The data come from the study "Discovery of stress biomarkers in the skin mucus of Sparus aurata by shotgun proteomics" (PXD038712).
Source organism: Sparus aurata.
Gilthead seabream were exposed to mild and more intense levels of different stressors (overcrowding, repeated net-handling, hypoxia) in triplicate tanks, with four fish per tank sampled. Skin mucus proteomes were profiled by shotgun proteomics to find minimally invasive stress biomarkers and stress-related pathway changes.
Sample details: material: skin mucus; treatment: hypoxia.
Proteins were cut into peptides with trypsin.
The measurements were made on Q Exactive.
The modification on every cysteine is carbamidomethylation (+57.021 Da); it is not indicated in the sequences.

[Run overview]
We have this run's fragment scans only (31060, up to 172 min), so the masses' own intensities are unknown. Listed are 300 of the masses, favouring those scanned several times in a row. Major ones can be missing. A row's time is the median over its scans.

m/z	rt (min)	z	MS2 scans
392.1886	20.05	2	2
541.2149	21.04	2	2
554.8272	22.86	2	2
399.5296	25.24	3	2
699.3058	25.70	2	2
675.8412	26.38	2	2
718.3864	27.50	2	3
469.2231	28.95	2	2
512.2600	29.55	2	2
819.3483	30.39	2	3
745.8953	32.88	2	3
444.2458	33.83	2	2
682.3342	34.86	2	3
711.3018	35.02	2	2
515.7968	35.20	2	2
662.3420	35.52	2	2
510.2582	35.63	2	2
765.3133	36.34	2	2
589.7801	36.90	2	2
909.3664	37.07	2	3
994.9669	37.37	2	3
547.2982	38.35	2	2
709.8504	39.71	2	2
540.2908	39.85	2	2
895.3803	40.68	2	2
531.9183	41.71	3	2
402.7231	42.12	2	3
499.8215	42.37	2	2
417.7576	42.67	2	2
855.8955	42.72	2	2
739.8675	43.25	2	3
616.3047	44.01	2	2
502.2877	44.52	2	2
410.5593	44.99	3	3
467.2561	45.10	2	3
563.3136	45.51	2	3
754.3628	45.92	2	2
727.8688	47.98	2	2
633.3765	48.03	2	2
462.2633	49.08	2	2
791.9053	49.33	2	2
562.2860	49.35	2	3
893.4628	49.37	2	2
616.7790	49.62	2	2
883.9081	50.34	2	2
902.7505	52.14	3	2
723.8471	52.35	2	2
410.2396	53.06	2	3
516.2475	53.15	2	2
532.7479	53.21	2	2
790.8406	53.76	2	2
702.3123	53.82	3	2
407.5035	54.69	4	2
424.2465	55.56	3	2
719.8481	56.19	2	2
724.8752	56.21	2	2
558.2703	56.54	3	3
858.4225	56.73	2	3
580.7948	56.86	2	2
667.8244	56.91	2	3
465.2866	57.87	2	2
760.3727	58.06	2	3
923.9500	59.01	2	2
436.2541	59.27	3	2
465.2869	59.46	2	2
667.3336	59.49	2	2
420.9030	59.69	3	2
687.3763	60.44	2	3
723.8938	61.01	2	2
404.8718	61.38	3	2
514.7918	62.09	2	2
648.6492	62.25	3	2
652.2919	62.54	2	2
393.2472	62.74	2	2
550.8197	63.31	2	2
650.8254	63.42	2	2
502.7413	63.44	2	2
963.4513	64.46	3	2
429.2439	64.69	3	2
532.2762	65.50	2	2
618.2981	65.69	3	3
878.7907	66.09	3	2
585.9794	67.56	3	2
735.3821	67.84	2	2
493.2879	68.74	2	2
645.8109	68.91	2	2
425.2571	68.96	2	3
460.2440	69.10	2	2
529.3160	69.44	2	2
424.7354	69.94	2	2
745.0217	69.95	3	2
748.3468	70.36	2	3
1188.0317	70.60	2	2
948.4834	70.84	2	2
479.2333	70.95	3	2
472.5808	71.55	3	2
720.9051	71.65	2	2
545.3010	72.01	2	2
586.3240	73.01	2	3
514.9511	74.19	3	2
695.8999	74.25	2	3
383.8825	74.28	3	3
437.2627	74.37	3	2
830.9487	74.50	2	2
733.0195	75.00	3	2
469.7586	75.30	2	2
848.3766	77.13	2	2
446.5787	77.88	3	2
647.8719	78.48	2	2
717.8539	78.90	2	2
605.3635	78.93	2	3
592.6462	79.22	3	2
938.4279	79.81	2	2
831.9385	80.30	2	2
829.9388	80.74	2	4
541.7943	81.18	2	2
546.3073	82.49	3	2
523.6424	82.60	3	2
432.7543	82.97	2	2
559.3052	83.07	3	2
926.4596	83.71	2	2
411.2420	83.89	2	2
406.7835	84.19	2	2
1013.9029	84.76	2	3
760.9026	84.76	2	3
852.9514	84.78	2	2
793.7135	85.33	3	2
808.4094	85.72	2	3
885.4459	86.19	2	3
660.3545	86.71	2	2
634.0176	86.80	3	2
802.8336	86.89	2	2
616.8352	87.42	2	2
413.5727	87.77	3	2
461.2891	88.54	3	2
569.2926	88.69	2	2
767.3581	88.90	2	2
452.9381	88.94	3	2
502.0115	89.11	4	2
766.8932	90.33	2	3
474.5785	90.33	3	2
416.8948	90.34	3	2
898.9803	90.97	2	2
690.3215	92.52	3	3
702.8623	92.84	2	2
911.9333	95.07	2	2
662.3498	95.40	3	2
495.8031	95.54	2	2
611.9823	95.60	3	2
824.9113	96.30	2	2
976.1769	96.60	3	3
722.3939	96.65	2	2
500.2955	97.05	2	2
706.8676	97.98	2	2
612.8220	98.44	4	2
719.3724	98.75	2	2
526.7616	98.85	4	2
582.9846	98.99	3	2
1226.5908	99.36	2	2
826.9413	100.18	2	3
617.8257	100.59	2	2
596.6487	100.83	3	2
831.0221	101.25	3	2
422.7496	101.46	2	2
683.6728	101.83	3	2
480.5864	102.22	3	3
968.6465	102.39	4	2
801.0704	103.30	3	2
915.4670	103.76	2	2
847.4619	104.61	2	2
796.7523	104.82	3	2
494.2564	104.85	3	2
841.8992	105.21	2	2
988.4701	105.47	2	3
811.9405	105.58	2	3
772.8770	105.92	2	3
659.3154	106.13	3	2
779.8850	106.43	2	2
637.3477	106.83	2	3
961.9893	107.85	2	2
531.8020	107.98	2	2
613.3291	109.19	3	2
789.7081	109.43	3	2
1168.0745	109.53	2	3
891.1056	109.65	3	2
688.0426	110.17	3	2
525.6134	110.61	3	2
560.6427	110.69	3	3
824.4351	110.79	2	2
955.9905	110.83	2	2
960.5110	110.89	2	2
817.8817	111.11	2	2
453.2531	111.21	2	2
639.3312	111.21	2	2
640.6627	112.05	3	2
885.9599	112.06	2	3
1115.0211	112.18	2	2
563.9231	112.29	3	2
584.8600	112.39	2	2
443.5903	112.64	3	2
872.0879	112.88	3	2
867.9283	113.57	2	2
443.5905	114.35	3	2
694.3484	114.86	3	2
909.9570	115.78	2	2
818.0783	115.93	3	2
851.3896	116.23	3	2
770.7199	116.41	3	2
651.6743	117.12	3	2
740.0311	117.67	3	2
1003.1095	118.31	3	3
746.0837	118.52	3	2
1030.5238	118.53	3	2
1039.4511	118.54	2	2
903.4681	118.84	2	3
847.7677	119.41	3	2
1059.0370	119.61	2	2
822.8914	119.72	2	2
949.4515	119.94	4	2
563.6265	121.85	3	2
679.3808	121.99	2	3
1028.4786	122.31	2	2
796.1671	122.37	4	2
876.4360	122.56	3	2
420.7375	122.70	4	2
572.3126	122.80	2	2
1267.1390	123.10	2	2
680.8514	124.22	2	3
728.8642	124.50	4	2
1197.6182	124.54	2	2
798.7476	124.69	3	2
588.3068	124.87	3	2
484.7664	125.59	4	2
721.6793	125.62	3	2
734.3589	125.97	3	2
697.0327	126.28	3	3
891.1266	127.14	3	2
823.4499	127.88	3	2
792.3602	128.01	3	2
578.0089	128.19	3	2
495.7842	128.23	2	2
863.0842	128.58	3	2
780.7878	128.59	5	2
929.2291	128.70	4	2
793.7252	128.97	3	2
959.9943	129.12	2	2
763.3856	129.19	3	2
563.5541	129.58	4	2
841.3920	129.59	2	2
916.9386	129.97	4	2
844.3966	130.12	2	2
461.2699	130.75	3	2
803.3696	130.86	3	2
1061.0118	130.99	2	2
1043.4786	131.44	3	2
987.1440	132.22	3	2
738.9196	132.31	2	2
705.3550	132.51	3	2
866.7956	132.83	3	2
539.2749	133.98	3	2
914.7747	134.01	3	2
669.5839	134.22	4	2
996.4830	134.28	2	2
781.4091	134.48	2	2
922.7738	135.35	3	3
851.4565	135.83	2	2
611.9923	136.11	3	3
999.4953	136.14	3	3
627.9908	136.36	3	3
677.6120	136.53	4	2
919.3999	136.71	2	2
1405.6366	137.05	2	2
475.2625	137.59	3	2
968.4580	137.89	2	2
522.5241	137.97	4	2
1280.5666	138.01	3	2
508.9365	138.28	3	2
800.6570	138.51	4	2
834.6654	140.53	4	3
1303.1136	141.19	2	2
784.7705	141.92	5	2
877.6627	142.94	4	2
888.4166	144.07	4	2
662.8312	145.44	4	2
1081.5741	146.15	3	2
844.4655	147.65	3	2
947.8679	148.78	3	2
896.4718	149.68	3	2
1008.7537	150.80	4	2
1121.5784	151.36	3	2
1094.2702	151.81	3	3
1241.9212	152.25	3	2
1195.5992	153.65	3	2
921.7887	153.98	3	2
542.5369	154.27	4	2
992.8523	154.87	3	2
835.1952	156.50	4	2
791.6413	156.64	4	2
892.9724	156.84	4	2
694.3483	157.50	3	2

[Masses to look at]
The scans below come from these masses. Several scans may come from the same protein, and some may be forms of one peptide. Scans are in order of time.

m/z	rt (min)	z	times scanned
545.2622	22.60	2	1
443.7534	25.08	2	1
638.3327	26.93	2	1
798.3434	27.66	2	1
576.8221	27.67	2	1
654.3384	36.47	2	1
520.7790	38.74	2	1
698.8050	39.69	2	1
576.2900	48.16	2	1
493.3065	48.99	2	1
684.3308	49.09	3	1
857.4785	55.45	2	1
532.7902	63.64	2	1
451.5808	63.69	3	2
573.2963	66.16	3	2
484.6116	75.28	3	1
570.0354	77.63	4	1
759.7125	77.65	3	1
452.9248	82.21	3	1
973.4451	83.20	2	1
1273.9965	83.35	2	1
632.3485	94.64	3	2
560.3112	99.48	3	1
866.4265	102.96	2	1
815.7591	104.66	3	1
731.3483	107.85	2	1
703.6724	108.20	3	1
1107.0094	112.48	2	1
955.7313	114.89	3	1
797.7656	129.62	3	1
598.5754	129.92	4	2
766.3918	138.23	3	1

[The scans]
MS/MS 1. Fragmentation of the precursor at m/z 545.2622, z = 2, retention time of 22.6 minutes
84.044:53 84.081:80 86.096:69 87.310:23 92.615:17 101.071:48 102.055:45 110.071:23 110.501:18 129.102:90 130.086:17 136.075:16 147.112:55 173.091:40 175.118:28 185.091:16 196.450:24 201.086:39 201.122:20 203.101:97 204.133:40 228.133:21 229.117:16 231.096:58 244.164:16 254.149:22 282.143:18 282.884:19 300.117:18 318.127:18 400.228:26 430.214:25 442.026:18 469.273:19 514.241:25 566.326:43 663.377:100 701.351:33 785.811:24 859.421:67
Candidate: TESAPREDGK (almost certain, 99%)
Annotation: [(203.101, "a2"), (129.102, "y1-H2O"), (84.081, "imm. K-NH3"), (859.421, "y8"), (231.096, "b2"), (147.112, "y1"), (84.044, "imm. E-H2O"), (102.055, "imm. E"), (204.133, "y2"), (701.351, "y6"), (430.214, "y8^2"), (318.127, "b3"), (300.117, "b3-H2O"), (130.086, "y1-NH3")]

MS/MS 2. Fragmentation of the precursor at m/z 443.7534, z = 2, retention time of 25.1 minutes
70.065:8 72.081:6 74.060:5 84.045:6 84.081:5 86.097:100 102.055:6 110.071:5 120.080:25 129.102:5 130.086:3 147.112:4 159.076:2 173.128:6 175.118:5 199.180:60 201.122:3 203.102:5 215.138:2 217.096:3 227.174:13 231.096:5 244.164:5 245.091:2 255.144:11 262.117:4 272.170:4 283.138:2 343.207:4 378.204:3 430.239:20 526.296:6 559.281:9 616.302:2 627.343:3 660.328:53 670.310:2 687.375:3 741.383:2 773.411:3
Candidate: LITESAPR (almost certain, 99%)
Annotation: [(86.097, "imm. L/I"), (199.180, "a2"), (660.328, "y6"), (430.239, "y4"), (227.174, "b2"), (255.144, "y2-NH3"), (559.281, "y5"), (70.065, "imm. P"), (102.055, "imm. E"), (84.045, "imm. E-H2O"), (175.118, "y1"), (203.102, "internal TE-CO"), (74.060, "imm. T"), (231.096, "internal TE"), (343.207, "y3"), (272.170, "y2"), (773.411, "y7"), (378.204, "y7-H2O^2"), (215.138, "internal IT"), (159.076, "internal SA")]

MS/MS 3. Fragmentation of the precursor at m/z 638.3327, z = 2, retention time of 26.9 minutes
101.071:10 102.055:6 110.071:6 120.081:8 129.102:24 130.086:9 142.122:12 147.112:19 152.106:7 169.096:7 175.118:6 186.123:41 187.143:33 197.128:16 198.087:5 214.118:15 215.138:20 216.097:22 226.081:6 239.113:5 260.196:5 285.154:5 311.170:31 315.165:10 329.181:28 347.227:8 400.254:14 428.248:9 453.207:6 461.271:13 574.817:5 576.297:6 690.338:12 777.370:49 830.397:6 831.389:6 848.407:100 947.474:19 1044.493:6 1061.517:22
Candidate: LTNVASNDNSLK (almost certain, 99%)
Annotation: [(848.407, "y8"), (777.370, "y7"), (186.123, "internal NV-CO"), (187.143, "a2"), (311.170, "b3-H2O"), (329.181, "b3"), (129.102, "y1-H2O"), (1061.517, "y10"), (216.097, "internal TN"), (215.138, "b2"), (947.474, "y9"), (147.112, "y1"), (197.128, "b2-H2O"), (214.118, "internal NV"), (400.254, "a4"), (461.271, "y4"), (690.338, "y6"), (315.165, "internal TNV"), (428.248, "b4"), (130.086, "y1-NH3"), (347.227, "y3"), (830.397, "y8-H2O"), (576.297, "y5"), (1044.493, "y10-NH3"), (285.154, "internal NVA"), (260.196, "y2"), (198.087, "internal TN-H2O")]

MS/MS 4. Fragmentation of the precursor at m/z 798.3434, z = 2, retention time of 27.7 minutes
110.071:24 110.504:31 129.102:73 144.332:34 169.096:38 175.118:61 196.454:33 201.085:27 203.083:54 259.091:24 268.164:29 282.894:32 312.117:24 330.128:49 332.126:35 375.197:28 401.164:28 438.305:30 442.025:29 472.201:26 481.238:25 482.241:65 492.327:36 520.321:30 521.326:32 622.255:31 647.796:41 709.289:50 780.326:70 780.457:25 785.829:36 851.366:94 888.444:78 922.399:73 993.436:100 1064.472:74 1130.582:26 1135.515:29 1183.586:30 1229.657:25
Candidate: MAEEAAAAAASCSNNK (almost certain, 99%)
Annotation: [(993.436, "y10"), (851.366, "y8"), (1064.472, "y11"), (129.102, "y1-H2O"), (922.399, "y9"), (780.326, "y7"), (203.083, "b2"), (709.289, "y6"), (330.128, "internal AEE"), (332.126, "b3"), (622.255, "y5"), (1135.515, "y12"), (401.164, "internal AEEA"), (375.197, "y3"), (312.117, "internal AEE-H2O")]

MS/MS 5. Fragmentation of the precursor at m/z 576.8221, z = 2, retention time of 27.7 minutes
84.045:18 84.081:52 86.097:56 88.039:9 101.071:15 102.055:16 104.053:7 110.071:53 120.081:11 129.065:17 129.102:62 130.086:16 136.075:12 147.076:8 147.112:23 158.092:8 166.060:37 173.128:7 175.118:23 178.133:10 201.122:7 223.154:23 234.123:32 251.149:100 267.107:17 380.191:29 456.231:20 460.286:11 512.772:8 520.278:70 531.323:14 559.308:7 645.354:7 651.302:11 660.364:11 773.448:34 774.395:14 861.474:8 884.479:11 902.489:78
Candidate: LHELEIRDK (almost certain, 99%)
Annotation: [(251.149, "b2"), (902.489, "y7"), (520.278, "y8^2"), (129.102, "y1-H2O"), (86.097, "imm. L/I"), (110.071, "imm. H"), (84.081, "imm. K-NH3"), (773.448, "y6"), (380.191, "b3"), (223.154, "a2"), (147.112, "y1"), (84.045, "imm. E-H2O"), (267.107, "internal HE"), (102.055, "imm. E"), (130.086, "y1-NH3"), (531.323, "y4"), (660.364, "y5"), (884.479, "y7-H2O"), (88.039, "imm. D")]

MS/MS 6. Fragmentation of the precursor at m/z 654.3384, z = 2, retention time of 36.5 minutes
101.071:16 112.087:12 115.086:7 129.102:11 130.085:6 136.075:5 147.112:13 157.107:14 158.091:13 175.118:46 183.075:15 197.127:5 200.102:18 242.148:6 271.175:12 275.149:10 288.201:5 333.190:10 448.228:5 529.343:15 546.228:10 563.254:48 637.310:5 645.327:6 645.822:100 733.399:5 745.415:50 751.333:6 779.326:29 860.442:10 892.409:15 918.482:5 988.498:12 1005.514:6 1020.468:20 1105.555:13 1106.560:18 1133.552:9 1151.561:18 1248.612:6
Candidate: RYQDSELQLR (almost certain, 99%)
Annotation: [(645.822, "p-NH3^2"), (745.415, "y6"), (563.254, "b4"), (175.118, "y1"), (779.326, "b6"), (1020.468, "b8"), (1151.561, "y9"), (101.071, "imm. Q"), (892.409, "b7"), (529.343, "y4"), (157.107, "y1-H2O"), (158.091, "y1-NH3"), (1105.555, "a9"), (271.175, "y2-NH3"), (112.087, "imm. R-NH3"), (988.498, "y8"), (546.228, "b4-NH3"), (860.442, "y7"), (1133.552, "b9"), (645.327, "p-H2O^2"), (751.333, "a6"), (242.148, "internal LQ"), (136.075, "imm. Y"), (448.228, "b3"), (288.201, "y2")]

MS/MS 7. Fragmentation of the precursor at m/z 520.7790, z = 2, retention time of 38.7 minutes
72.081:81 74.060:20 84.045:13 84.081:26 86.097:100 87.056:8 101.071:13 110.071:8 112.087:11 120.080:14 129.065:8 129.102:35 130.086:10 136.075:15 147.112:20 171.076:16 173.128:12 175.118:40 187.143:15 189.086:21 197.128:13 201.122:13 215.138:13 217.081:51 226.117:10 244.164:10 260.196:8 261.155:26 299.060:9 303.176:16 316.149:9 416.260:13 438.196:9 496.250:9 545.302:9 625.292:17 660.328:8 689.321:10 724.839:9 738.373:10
Candidate: [Gln->pyro-Glu]-QLRDEIQR (almost certain, 99%)
Annotation: [(86.097, "imm. L/I"), (175.118, "y1"), (625.292, "b5"), (303.176, "y2"), (101.071, "imm. Q"), (197.128, "a2"), (416.260, "y3"), (84.045, "a1"), (112.087, "imm. R-NH3"), (738.373, "b6"), (496.250, "b4"), (545.302, "y4"), (660.328, "y5")]

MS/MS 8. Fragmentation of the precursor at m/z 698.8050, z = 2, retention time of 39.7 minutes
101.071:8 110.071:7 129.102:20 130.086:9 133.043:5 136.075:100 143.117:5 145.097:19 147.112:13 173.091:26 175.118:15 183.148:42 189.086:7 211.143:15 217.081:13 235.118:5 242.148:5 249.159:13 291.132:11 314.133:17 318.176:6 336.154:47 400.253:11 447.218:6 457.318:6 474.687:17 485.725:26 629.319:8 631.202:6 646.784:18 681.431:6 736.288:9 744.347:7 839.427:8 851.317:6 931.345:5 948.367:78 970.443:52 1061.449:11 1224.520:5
Candidate: TAYLPDCEEGNK (almost certain, 99%)
Annotation: [(136.075, "imm. Y"), (948.367, "y8"), (336.154, "b3"), (183.148, "internal LP-CO"), (173.091, "b2"), (129.102, "y1-H2O"), (145.097, "a2"), (474.687, "y8^2"), (211.143, "internal LP"), (147.112, "y1"), (1061.449, "y9"), (130.086, "y1-NH3"), (736.288, "y6"), (631.202, "internal PDCEE"), (851.317, "y7"), (318.176, "y3"), (447.218, "y4"), (133.043, "imm. C(cam)"), (1224.520, "y10"), (931.345, "y8-NH3")]

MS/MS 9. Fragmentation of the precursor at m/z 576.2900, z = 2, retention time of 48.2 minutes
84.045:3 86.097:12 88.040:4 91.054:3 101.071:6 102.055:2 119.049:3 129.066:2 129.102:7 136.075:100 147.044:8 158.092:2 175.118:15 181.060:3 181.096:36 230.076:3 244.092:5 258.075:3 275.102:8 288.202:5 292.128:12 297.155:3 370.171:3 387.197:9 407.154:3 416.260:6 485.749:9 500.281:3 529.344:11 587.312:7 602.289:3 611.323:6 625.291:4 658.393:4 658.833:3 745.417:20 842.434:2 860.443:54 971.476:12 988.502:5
Against scan 6, the neutral mass is about 156.10 Da lighter. Recurring here: scan 6's y1, y2, y4, y6, y7 and y8. Shifted by that mass: scan 6's b3 to 292.128 (b2 here), b4 to 407.154 (b3 here).
Candidate: YQDSELQLR (almost certain, 99%)
Annotation: [(136.075, "imm. Y"), (860.443, "y7"), (745.417, "y6"), (175.118, "y1"), (86.097, "imm. L/I"), (292.128, "b2"), (971.476, "y8-NH3"), (529.344, "y4"), (485.749, "y8-H2O^2"), (275.102, "b2-NH3"), (101.071, "imm. Q"), (416.260, "y3"), (288.202, "y2"), (988.502, "y8"), (244.092, "internal QD"), (88.040, "imm. D"), (84.045, "imm. E-H2O"), (407.154, "b3"), (158.092, "y1-NH3"), (102.055, "imm. E"), (842.434, "y7-H2O")]

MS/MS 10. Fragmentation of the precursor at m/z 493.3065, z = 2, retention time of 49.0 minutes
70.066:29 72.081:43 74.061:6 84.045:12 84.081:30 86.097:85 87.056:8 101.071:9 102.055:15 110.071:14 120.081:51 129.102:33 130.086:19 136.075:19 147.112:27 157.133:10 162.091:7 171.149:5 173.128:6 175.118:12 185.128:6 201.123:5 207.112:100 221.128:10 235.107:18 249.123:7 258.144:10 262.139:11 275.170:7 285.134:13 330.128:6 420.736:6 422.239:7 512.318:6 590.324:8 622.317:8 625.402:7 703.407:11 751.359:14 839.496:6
Candidate: LRIEIVDK (almost certain, 99%)
Annotation: [(86.097, "imm. L/I"), (72.081, "imm. V"), (129.102, "y1-H2O"), (84.081, "imm. K-NH3"), (147.112, "y1"), (130.086, "y1-NH3"), (102.055, "imm. E"), (84.045, "imm. E-H2O"), (262.139, "y2"), (625.402, "b5"), (512.318, "b4"), (839.496, "b7")]

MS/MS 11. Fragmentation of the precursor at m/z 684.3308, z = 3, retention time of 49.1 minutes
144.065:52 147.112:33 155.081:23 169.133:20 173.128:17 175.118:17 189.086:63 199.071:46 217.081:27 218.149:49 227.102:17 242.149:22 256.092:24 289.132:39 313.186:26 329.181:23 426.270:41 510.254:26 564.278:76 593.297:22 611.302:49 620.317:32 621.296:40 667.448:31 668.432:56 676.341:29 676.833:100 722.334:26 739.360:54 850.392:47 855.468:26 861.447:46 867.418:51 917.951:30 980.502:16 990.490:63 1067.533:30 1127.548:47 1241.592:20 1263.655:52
Candidate: DTGPECKPVSLQQTYEAK (almost certain, 99%)
Annotation: [(189.086, "a2"), (739.360, "y6"), (1263.655, "y11"), (867.418, "y7"), (218.149, "y2"), (611.302, "y5"), (850.392, "y7-NH3"), (199.071, "b2-H2O"), (289.132, "internal CK"), (147.112, "y1"), (917.951, "y16^2"), (1067.533, "y9"), (217.081, "b2"), (510.254, "y4"), (722.334, "y6-NH3"), (256.092, "b3-H2O"), (155.081, "internal GP"), (329.181, "y3-H2O"), (593.297, "y5-H2O"), (242.149, "internal LQ"), (227.102, "internal PE"), (980.502, "y8")]

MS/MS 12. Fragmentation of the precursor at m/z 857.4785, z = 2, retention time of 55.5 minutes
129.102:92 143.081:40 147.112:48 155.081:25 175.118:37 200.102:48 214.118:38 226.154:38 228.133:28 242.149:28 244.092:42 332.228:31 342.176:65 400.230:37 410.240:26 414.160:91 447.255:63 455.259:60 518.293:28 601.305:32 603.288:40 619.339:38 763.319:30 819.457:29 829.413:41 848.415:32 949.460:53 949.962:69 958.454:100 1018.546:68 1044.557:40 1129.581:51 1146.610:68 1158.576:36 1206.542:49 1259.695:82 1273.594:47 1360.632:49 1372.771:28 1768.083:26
Candidate: AAAQLLQAQSLTAN[Deamidated]GKK (almost certain, 98%)
Annotation: [(129.102, "y1-H2O"), (1259.695, "y12"), (1018.546, "y10"), (1146.610, "y11"), (342.176, "b4"), (447.255, "y4"), (455.259, "b5"), (1129.581, "y11-NH3"), (147.112, "y1"), (200.102, "internal AQ"), (244.092, "internal AN[Deamidated]G"), (143.081, "b2"), (214.118, "b3"), (619.339, "y6"), (332.228, "y3"), (819.457, "y8"), (242.149, "internal QL"), (518.293, "y5"), (1372.771, "y13")]

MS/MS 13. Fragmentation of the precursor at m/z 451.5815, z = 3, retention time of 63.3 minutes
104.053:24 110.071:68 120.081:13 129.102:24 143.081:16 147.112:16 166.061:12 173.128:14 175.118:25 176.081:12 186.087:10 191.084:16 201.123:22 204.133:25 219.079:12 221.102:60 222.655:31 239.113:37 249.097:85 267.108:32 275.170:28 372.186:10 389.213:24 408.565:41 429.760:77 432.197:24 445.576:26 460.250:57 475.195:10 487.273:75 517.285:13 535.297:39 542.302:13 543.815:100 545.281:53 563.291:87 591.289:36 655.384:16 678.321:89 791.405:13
Candidate: EHIDSVLDRIR (almost certain, 99%)
Annotation: [(543.815, "y9^2"), (249.097, "b2-H2O"), (429.760, "y7^2"), (487.273, "y8^2"), (110.071, "imm. H"), (408.565, "y10^3"), (535.297, "y9-NH3^2"), (239.113, "a2"), (267.108, "b2"), (222.655, "y3^2"), (445.576, "p-H2O^3"), (175.118, "y1"), (655.384, "y5-NH3"), (542.302, "y4-NH3")]
Likely also present: HTGPGILSMANAGK, 3+, precursor 451.90. Ions: y1 147.112, y2 204.133, y3 275.170, y4 389.213, y5 460.250, b6 563.291, y6 591.289, y7 678.321, y8 791.405

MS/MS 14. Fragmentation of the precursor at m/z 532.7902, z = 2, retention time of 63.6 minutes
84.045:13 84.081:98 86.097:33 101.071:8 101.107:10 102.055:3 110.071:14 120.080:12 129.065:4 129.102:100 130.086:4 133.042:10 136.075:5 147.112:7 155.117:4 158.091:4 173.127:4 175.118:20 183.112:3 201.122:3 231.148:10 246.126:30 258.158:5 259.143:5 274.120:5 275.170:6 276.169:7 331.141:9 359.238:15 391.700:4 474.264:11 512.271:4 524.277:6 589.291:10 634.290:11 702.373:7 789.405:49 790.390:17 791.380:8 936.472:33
Candidate: KFSIDDALR (almost certain, 99%)
Annotation: [(84.081, "imm. K-NH3"), (789.405, "y7"), (936.472, "y8"), (86.097, "imm. L/I"), (175.118, "y1"), (359.238, "y3"), (120.080, "imm. F"), (474.264, "y4"), (101.107, "a1"), (589.291, "y5"), (276.169, "b2"), (702.373, "y6"), (524.277, "p-NH3^2"), (258.158, "b2-H2O"), (259.143, "b2-NH3"), (158.091, "y1-NH3")]

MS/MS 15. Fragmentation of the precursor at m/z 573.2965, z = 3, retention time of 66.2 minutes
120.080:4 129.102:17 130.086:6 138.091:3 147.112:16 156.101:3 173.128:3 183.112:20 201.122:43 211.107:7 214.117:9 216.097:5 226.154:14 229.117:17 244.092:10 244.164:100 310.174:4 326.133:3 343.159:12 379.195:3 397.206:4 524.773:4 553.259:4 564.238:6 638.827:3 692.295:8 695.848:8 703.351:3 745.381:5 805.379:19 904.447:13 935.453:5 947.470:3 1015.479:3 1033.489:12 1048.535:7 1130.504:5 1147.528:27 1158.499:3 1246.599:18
Candidate: EVVNEVLQYREDPK (almost certain, 99%)
Annotation: [(244.164, "y2"), (201.122, "a2"), (129.102, "y1-H2O"), (229.117, "b2"), (147.112, "y1"), (226.154, "y2-H2O"), (343.159, "internal VNE"), (244.092, "internal NE"), (214.117, "internal VN"), (695.848, "y11^2"), (1048.535, "y8"), (211.107, "b2-H2O"), (564.238, "internal YRED"), (130.086, "y1-NH3"), (935.453, "y7"), (216.097, "internal NE-CO"), (745.381, "y12^2"), (524.773, "y8^2"), (310.174, "b3-H2O"), (553.259, "b5-H2O"), (638.827, "y10^2")]

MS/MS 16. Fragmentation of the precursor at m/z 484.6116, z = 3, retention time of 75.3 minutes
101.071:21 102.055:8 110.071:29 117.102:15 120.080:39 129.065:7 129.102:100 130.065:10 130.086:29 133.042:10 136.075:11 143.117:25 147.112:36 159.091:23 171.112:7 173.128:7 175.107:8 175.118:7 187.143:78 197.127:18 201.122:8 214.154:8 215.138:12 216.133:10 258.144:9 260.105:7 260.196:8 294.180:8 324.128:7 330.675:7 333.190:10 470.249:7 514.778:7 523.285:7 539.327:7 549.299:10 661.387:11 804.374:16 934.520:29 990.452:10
Candidate: QLLGEHLTATLQK (highly likely, 90%)
Annotation: [(129.102, "y1-H2O"), (147.112, "y1"), (130.086, "y1-NH3"), (110.071, "imm. H"), (101.071, "a1"), (661.387, "y6"), (549.299, "y10^2"), (258.144, "y2-NH3"), (102.055, "imm. E"), (214.154, "a2"), (324.128, "internal GEH"), (523.285, "b5-H2O"), (330.675, "b6-H2O^2")]

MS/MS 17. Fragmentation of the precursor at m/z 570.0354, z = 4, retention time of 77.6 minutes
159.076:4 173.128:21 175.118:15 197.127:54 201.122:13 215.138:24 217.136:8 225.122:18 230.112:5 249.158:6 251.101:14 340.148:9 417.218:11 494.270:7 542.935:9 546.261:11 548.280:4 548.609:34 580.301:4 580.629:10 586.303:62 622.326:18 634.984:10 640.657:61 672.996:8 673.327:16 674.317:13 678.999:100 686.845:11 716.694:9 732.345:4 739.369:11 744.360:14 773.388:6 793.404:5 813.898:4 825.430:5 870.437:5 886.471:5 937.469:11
Candidate: ELDYIRDESNRLVQENQR (almost certain, 99%)
Annotation: [(678.999, "y16^3"), (586.303, "y14^3"), (640.657, "y15^3"), (548.609, "y13^3"), (215.138, "a2"), (225.122, "b2-H2O"), (622.326, "y10^2"), (175.118, "y1"), (744.360, "y12^2"), (674.317, "y5"), (546.261, "y4"), (686.845, "y11^2"), (417.218, "y3"), (716.694, "y17^3"), (340.148, "b3-H2O"), (773.388, "y6"), (886.471, "y7"), (870.437, "y14-NH3^2"), (793.404, "b13-H2O^2"), (813.898, "y13-NH3^2"), (548.280, "internal DYIR")]

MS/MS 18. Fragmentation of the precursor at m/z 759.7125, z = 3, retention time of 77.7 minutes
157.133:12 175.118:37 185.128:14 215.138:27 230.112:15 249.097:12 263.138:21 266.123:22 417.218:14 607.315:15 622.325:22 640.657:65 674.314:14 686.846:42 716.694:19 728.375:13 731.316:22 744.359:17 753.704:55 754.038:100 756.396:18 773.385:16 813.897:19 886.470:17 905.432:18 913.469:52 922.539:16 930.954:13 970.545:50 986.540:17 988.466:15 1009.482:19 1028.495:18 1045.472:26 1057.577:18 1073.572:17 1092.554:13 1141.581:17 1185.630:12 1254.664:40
The same neutral mass as scan 17, in a different charge state and at about the same time. The peaks in common include scan 17's y5, y6, y7, y10^2, y11^2, y12^2, y15^3 and y17^3.
Candidate: ELDYIRDESNRLVQENQR (highly likely, 90%)
Annotation: [(754.038, "p-NH3^3"), (640.657, "y15^3"), (753.704, "p-H2O^3"), (686.846, "y11^2"), (175.118, "y1"), (215.138, "a2"), (622.325, "y10^2"), (716.694, "y17^3"), (813.897, "y13-NH3^2"), (1009.482, "y16-NH3^2"), (905.432, "b7"), (744.359, "y12^2"), (886.470, "y7"), (773.385, "y6"), (417.218, "y3"), (674.314, "y5"), (930.954, "b15^2")]

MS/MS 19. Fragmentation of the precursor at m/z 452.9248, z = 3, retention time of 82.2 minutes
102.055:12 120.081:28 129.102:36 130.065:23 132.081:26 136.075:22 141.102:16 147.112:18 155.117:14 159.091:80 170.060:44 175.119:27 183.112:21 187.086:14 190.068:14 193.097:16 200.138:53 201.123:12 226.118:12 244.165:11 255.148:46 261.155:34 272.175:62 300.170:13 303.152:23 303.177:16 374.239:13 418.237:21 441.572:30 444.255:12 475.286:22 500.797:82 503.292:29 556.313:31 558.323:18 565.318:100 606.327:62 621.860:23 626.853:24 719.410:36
Candidate: NLELRLDSLQR (almost certain, 99%)
Annotation: [(565.318, "y9^2"), (500.797, "y8^2"), (200.138, "a2"), (556.313, "y9-H2O^2"), (503.292, "y4"), (175.119, "y1"), (621.860, "y10^2"), (303.177, "y2"), (444.255, "y7^2"), (102.055, "imm. E")]
Likely also present: WLMTLNK, 2+, precursor 453.25. Ions: y1 147.112, y2 261.155, b2 300.170, y3 374.239, y4 475.286, y5 606.327, y6 719.410

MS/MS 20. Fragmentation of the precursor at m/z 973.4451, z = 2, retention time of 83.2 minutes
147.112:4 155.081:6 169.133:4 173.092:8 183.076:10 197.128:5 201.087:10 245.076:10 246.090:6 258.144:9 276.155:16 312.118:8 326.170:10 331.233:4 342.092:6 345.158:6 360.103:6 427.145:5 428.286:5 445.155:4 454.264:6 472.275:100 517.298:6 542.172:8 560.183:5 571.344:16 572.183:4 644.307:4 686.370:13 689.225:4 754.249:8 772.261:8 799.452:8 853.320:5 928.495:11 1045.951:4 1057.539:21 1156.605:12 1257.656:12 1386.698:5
Candidate: EAEDDETVEEIDVPVEK (almost certain, 99%)
Annotation: [(472.275, "y4"), (1057.539, "y9"), (276.155, "y2"), (571.344, "y5"), (686.370, "y6"), (1257.656, "y11"), (1156.605, "y10"), (928.495, "y8"), (183.076, "b2-H2O"), (245.076, "internal ED"), (201.087, "b2"), (326.170, "internal PVE"), (258.144, "y2-H2O"), (173.092, "a2"), (542.172, "b5-H2O"), (799.452, "y7"), (772.261, "b7-H2O"), (312.118, "b3-H2O"), (454.264, "y4-H2O"), (360.103, "internal EDD"), (342.092, "internal EDD-H2O"), (427.145, "b4-H2O"), (560.183, "b5"), (1386.698, "y12"), (197.128, "internal VP"), (147.112, "y1"), (445.155, "b4"), (169.133, "internal VP-CO"), (689.225, "b6")]

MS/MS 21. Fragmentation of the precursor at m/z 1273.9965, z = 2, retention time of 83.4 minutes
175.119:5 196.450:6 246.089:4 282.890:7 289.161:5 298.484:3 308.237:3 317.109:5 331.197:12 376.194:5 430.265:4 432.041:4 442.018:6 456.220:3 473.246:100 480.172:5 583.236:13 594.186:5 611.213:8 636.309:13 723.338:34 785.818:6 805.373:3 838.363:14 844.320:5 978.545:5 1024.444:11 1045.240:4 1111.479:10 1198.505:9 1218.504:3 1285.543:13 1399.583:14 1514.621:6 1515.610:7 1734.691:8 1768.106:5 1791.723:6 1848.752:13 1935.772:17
Candidate: no reliable match

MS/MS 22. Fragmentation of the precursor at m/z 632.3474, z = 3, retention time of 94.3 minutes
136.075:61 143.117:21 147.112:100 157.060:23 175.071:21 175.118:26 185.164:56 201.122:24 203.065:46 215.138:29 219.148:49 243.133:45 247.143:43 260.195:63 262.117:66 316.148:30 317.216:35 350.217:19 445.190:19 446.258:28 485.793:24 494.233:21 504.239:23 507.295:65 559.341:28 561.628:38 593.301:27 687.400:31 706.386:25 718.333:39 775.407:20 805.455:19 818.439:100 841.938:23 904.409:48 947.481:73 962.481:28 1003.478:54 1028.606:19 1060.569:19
Candidate: IVHQEVVKMEEDVVLK (highly likely, 90%)
Annotation: [(147.112, "y1"), (260.195, "y2"), (185.164, "a2"), (561.628, "y14^3"), (962.481, "y8"), (706.386, "b6"), (841.938, "y14^2"), (494.233, "internal VHQE"), (350.217, "b3"), (805.455, "b7")]

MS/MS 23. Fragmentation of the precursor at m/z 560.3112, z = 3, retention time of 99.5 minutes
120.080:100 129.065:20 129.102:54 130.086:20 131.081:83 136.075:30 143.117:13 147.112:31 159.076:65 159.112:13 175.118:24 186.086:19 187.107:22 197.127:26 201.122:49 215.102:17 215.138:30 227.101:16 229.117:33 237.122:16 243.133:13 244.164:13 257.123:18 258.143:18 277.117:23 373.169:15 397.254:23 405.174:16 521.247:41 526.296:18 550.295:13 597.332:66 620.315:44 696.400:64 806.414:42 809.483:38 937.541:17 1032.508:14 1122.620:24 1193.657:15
Candidate: SAVDLAGGAQIVAEHIK (almost certain, 99%)
Annotation: [(131.081, "a2"), (597.332, "y5"), (159.076, "b2"), (696.400, "y6"), (129.102, "y1-H2O"), (201.122, "internal DL-CO"), (809.483, "y7"), (229.117, "internal DL"), (147.112, "y1"), (1122.620, "y11"), (397.254, "y3"), (187.107, "internal VD-CO"), (130.086, "y1-NH3"), (129.065, "internal AG"), (186.086, "internal AGG"), (526.296, "y4"), (258.143, "b3"), (257.123, "internal GAQ"), (937.541, "y8"), (215.102, "internal VD"), (373.169, "b4"), (1193.657, "y12")]

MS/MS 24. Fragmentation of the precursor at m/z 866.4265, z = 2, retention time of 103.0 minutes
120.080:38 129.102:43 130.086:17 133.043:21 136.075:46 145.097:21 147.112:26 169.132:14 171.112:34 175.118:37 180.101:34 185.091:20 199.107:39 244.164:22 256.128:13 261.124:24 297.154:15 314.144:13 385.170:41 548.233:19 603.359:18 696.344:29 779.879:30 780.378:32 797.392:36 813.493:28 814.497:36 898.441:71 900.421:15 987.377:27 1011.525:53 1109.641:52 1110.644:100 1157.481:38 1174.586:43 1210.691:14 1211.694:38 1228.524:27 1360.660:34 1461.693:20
Candidate: TAPTGEYLTTGSFMVR picked at isotope +1 (almost certain, 99%)
Annotation: [(898.441, "y8"), (1011.525, "y9"), (136.075, "imm. Y"), (1174.586, "y10"), (385.170, "internal PTGE"), (120.080, "imm. F"), (175.118, "y1"), (797.392, "y7"), (1360.660, "y12"), (780.378, "y14^2 iso1"), (779.879, "y14^2"), (696.344, "y6"), (145.097, "a2"), (1461.693, "y13"), (548.233, "internal PTGEY"), (256.128, "internal PTG")]

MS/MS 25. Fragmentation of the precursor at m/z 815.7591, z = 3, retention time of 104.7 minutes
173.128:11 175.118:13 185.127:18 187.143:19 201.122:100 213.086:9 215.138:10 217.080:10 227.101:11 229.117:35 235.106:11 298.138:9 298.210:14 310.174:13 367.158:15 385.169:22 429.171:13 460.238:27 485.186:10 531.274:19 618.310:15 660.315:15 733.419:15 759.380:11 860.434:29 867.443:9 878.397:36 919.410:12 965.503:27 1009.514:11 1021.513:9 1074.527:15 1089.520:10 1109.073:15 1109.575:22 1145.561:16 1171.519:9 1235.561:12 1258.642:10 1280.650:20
Candidate: DISSLPVHTSKPDFTSPVNLYK (highly likely, 90%)
Annotation: [(201.122, "a2"), (229.117, "b2"), (965.503, "y17^2"), (1109.575, "y20^2 iso1"), (385.169, "b4-H2O"), (1280.650, "y11"), (733.419, "y6"), (1109.073, "y20^2"), (310.174, "y2"), (298.138, "b3-H2O"), (867.443, "y15^2")]

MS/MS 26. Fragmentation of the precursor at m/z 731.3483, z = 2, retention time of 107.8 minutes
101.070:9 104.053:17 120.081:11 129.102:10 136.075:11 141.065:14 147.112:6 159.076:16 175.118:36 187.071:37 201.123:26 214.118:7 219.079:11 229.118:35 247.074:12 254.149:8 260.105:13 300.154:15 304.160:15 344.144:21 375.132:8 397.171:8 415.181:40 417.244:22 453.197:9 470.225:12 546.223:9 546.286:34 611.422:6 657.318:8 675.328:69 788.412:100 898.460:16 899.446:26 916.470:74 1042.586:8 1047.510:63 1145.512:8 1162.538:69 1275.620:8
Candidate: ADLDMQLEELER (almost certain, 99%)
Annotation: [(788.412, "y6"), (916.470, "y7"), (1162.538, "y9"), (675.328, "y5"), (1047.510, "y8"), (415.181, "b4"), (187.071, "b2"), (175.118, "y1"), (229.118, "internal DL"), (546.286, "y4"), (201.123, "internal DL-CO"), (899.446, "y7-NH3"), (417.244, "y3"), (344.144, "internal DLD"), (104.053, "imm. M"), (159.076, "a2"), (898.460, "y7-H2O"), (304.160, "y2"), (300.154, "b3"), (260.105, "internal MQ"), (247.074, "internal DM"), (219.079, "internal DM-CO"), (101.070, "imm. Q"), (546.223, "b5"), (375.132, "internal DMQ"), (657.318, "y5-H2O"), (1275.620, "y10"), (397.171, "b4-H2O"), (1145.512, "y9-NH3")]

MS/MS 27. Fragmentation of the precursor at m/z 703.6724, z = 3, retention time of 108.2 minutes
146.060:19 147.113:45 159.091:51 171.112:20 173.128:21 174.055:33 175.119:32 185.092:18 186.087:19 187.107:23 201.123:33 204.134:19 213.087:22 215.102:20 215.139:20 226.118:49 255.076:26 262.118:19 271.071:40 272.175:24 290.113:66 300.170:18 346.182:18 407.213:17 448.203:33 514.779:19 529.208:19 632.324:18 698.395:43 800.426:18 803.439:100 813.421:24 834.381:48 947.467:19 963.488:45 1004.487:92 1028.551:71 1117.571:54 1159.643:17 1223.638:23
Candidate: WIVPGGGMEPEEEPNVAAAR (about even, 60%); anything else (about even, 40%)
Annotation: [(159.091, "imm. W"), (698.395, "y7"), (175.119, "y1"), (272.175, "a2"), (300.170, "b2")]

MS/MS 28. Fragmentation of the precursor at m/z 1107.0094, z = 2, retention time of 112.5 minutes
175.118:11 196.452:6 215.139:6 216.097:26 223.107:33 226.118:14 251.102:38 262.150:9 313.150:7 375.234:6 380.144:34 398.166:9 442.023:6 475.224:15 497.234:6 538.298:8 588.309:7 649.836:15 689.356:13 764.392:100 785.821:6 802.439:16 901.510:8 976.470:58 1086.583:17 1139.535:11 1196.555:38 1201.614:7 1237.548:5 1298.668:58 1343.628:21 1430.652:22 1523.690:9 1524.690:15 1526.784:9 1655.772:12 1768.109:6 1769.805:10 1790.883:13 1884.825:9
Candidate: TNIDGGPQSFGYPDPEYLSR (almost certain, 99%)
Annotation: [(764.392, "y6"), (976.470, "y8"), (1196.555, "y10"), (216.097, "b2"), (1430.652, "y12"), (1343.628, "y11"), (226.118, "internal PQ"), (1655.772, "y14"), (175.118, "y1"), (1139.535, "y9"), (1769.805, "y16"), (1884.825, "y17"), (262.150, "y2"), (538.298, "y4"), (313.150, "internal PQS"), (375.234, "y3"), (1237.548, "b12")]

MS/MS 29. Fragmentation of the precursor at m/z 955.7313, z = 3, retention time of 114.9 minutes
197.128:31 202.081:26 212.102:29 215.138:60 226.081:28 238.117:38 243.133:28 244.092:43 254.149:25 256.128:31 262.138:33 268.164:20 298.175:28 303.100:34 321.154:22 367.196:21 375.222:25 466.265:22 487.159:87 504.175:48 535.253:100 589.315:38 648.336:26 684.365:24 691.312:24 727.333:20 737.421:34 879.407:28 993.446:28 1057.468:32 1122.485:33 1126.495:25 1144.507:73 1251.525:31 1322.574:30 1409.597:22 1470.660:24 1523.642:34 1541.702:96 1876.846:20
Candidate: [Acetyl]-MENSPNCDPGVVNSAEENCAICLDK (almost certain, 99%)
Annotation: [(535.253, "y4"), (487.159, "internal PNCD"), (504.175, "b4"), (303.100, "b2"), (1523.642, "y13"), (1122.485, "y9"), (262.138, "y2"), (1251.525, "y10"), (1322.574, "y11"), (879.407, "y7"), (993.446, "y8"), (648.336, "y5"), (254.149, "internal PGV"), (375.222, "y3"), (1409.597, "y12")]

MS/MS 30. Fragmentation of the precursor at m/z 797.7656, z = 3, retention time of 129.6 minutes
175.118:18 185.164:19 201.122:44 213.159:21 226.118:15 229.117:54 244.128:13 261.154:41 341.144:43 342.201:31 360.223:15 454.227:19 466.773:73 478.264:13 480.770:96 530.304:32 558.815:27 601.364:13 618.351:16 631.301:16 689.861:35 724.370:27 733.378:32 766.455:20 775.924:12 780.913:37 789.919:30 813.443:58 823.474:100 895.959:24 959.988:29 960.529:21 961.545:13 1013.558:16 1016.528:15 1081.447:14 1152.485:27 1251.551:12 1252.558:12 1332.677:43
Candidate: GARPLSLAGHVGFDSLPDQLVNK (almost certain, 99%)
Annotation: [(823.474, "b9"), (480.770, "b10^2"), (813.443, "y7"), (201.122, "internal LS"), (1332.677, "y12"), (341.144, "internal PDQ"), (261.154, "y2"), (780.913, "b16-H2O^2"), (689.861, "b14^2"), (733.378, "b15^2"), (530.304, "b11^2"), (789.919, "b16^2"), (959.988, "b19^2"), (558.815, "b12^2"), (724.370, "b15-H2O^2"), (895.959, "b18^2"), (960.529, "b10"), (213.159, "internal LV"), (766.455, "b8"), (454.227, "internal LPDQ"), (185.164, "internal LV-CO"), (1013.558, "y9"), (1016.528, "b20^2"), (360.223, "y3"), (601.364, "y5"), (244.128, "y2-NH3")]

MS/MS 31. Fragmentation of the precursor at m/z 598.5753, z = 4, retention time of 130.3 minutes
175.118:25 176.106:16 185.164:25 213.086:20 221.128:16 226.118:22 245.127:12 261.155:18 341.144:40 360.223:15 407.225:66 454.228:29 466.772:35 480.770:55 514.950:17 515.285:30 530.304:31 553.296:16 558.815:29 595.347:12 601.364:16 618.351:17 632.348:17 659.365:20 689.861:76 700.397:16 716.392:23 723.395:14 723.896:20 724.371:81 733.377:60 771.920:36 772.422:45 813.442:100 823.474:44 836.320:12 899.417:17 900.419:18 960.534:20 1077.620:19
Same neutral mass as scan 30, at another charge. Recurring here: that scan's b11^2, b12^2, b14^2, b15^2, y2, y3, y5 and y7.
Candidate: GARPLSLAGHVGFDSLPDQLVNK (almost certain, 99%)
Annotation: [(813.442, "y7"), (724.371, "b15-H2O^2"), (689.861, "b14^2"), (407.225, "y7^2"), (733.377, "b15^2"), (480.770, "b10^2"), (823.474, "b9"), (341.144, "internal PDQ"), (530.304, "b11^2"), (558.815, "b12^2"), (454.228, "internal LPDQ"), (716.392, "y6"), (960.534, "b10"), (213.086, "internal PD"), (261.155, "y2"), (632.348, "b13^2"), (601.364, "y5"), (553.296, "internal PDQLV"), (360.223, "y3")]

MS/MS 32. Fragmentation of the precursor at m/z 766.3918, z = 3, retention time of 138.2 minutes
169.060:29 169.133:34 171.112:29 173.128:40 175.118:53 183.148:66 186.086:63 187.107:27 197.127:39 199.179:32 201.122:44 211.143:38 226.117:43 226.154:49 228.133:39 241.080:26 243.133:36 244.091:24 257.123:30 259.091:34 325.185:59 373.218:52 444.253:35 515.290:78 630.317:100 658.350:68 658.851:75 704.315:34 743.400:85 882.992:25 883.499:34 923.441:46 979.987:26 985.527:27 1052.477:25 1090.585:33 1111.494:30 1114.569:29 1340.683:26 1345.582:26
Candidate: EEPKLEGAESLEELLDAAPTR (highly likely, 90%)
Annotation: [(630.317, "y6"), (743.400, "y7"), (515.290, "y5"), (175.118, "y1"), (373.218, "y3"), (444.253, "y4"), (259.091, "b2"), (1114.569, "y10"), (985.527, "y9"), (241.080, "b2-H2O"), (1052.477, "b10-H2O")]

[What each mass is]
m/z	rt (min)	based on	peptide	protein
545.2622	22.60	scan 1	TESAPREDGK	PPL
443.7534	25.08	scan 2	LITESAPR	PPL
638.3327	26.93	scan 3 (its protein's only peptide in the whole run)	LTNVASNDNSLK	Aquaporin-3 (T1T009) (rests on one peptide)
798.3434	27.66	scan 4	MAEEAAAAAASCSNNK	CUL4B
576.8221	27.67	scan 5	LHELEIRDK	PPL
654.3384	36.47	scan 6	RYQDSELQLR	PPL
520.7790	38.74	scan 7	[Gln->pyro-Glu]-QLRDEIQR	PPL
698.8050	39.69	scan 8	TAYLPDCEEGNK	E3 ubiquitin-protein ligase (A0A671XRB0)
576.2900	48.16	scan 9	YQDSELQLR	PPL
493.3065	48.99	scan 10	LRIEIVDK	PPL
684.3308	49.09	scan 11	DTGPECKPVSLQQTYEAK	SEPTIN10
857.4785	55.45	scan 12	AAAQLLQAQSLTAN[Deamidated]GKK	SEPTIN10
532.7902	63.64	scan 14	KFSIDDALR	PPL
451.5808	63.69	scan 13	EHIDSVLDRIR	a variant or close relative of Tubulin alpha 4b (A0A671UXR6)
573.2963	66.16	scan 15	EVVNEVLQYREDPK	PPL
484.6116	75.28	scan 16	QLLGEHLTATLQK	CUL4B
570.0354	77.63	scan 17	ELDYIRDESNRLVQENQR	PPL
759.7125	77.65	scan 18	ELDYIRDESNRLVQENQR	PPL
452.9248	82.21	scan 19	NLELRLDSLQR	PPL
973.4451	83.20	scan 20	EAEDDETVEEIDVPVEK	DNMT1
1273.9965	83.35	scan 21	no label	-
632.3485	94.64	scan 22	IVHQEVVKMEEDVVLK	PPL
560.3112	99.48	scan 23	SAVDLAGGAQIVAEHIK	RAP1GDS1
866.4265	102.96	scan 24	TAPTGEYLTTGSFMVR picked at isotope +1	NEMF
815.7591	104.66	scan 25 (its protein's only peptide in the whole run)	DISSLPVHTSKPDFTSPVNLYK	fip1l1b (rests on one peptide)
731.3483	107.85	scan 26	ADLDMQLEELER	PPL
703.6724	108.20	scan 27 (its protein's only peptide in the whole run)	WIVPGGGMEPEEEPNVAAAR (uncertain)	NUDT3, if the peptide is right (rests on one peptide)
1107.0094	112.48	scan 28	TNIDGGPQSFGYPDPEYLSR	E3 ubiquitin-protein ligase (A0A671XRB0)
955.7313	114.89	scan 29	[Acetyl]-MENSPNCDPGVVNSAEENCAICLDK	E3 ubiquitin-protein ligase (A0A671XRB0)
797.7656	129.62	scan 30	GARPLSLAGHVGFDSLPDQLVNK	SEPTIN10
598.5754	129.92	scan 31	GARPLSLAGHVGFDSLPDQLVNK	SEPTIN10
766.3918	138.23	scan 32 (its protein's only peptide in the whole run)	EEPKLEGAESLEELLDAAPTR	DIAPH1 (rests on one peptide)

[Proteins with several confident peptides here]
- Scans 1, 2, 5, 6, 7, 9, 10, 14, 15, 17, 18, 19, 22 and 26: 13 peptides of Periplakin (PPL, A0A671V0I1). These scans cover residues 1202-1211, 1252-1259, 1272-1279, 1291-1304, 1351-1366, 1398-1409, 1428-1436, 1559-1576, 1597-1619 and 1720-1728 of its 1758 residues.
- Scans 4 and 16: 2 peptides of Cullin-4B (CUL4B, A0A671WYG6). These scans cover residues 168-183 and 469-481 of its 935 residues.
- Scans 8, 28 and 29: 3 peptides of E3 ubiquitin-protein ligase (LOC115584388, A0A671XRB0). These scans cover residues 1-25, 118-129 and 167-186 of its 200 residues.
- Scans 11, 12, 30 and 31: 3 peptides of Septin (SEPTIN10, A0A671WK05). These scans cover residues 13-35, 310-327 and 401-417 of its 431 residues.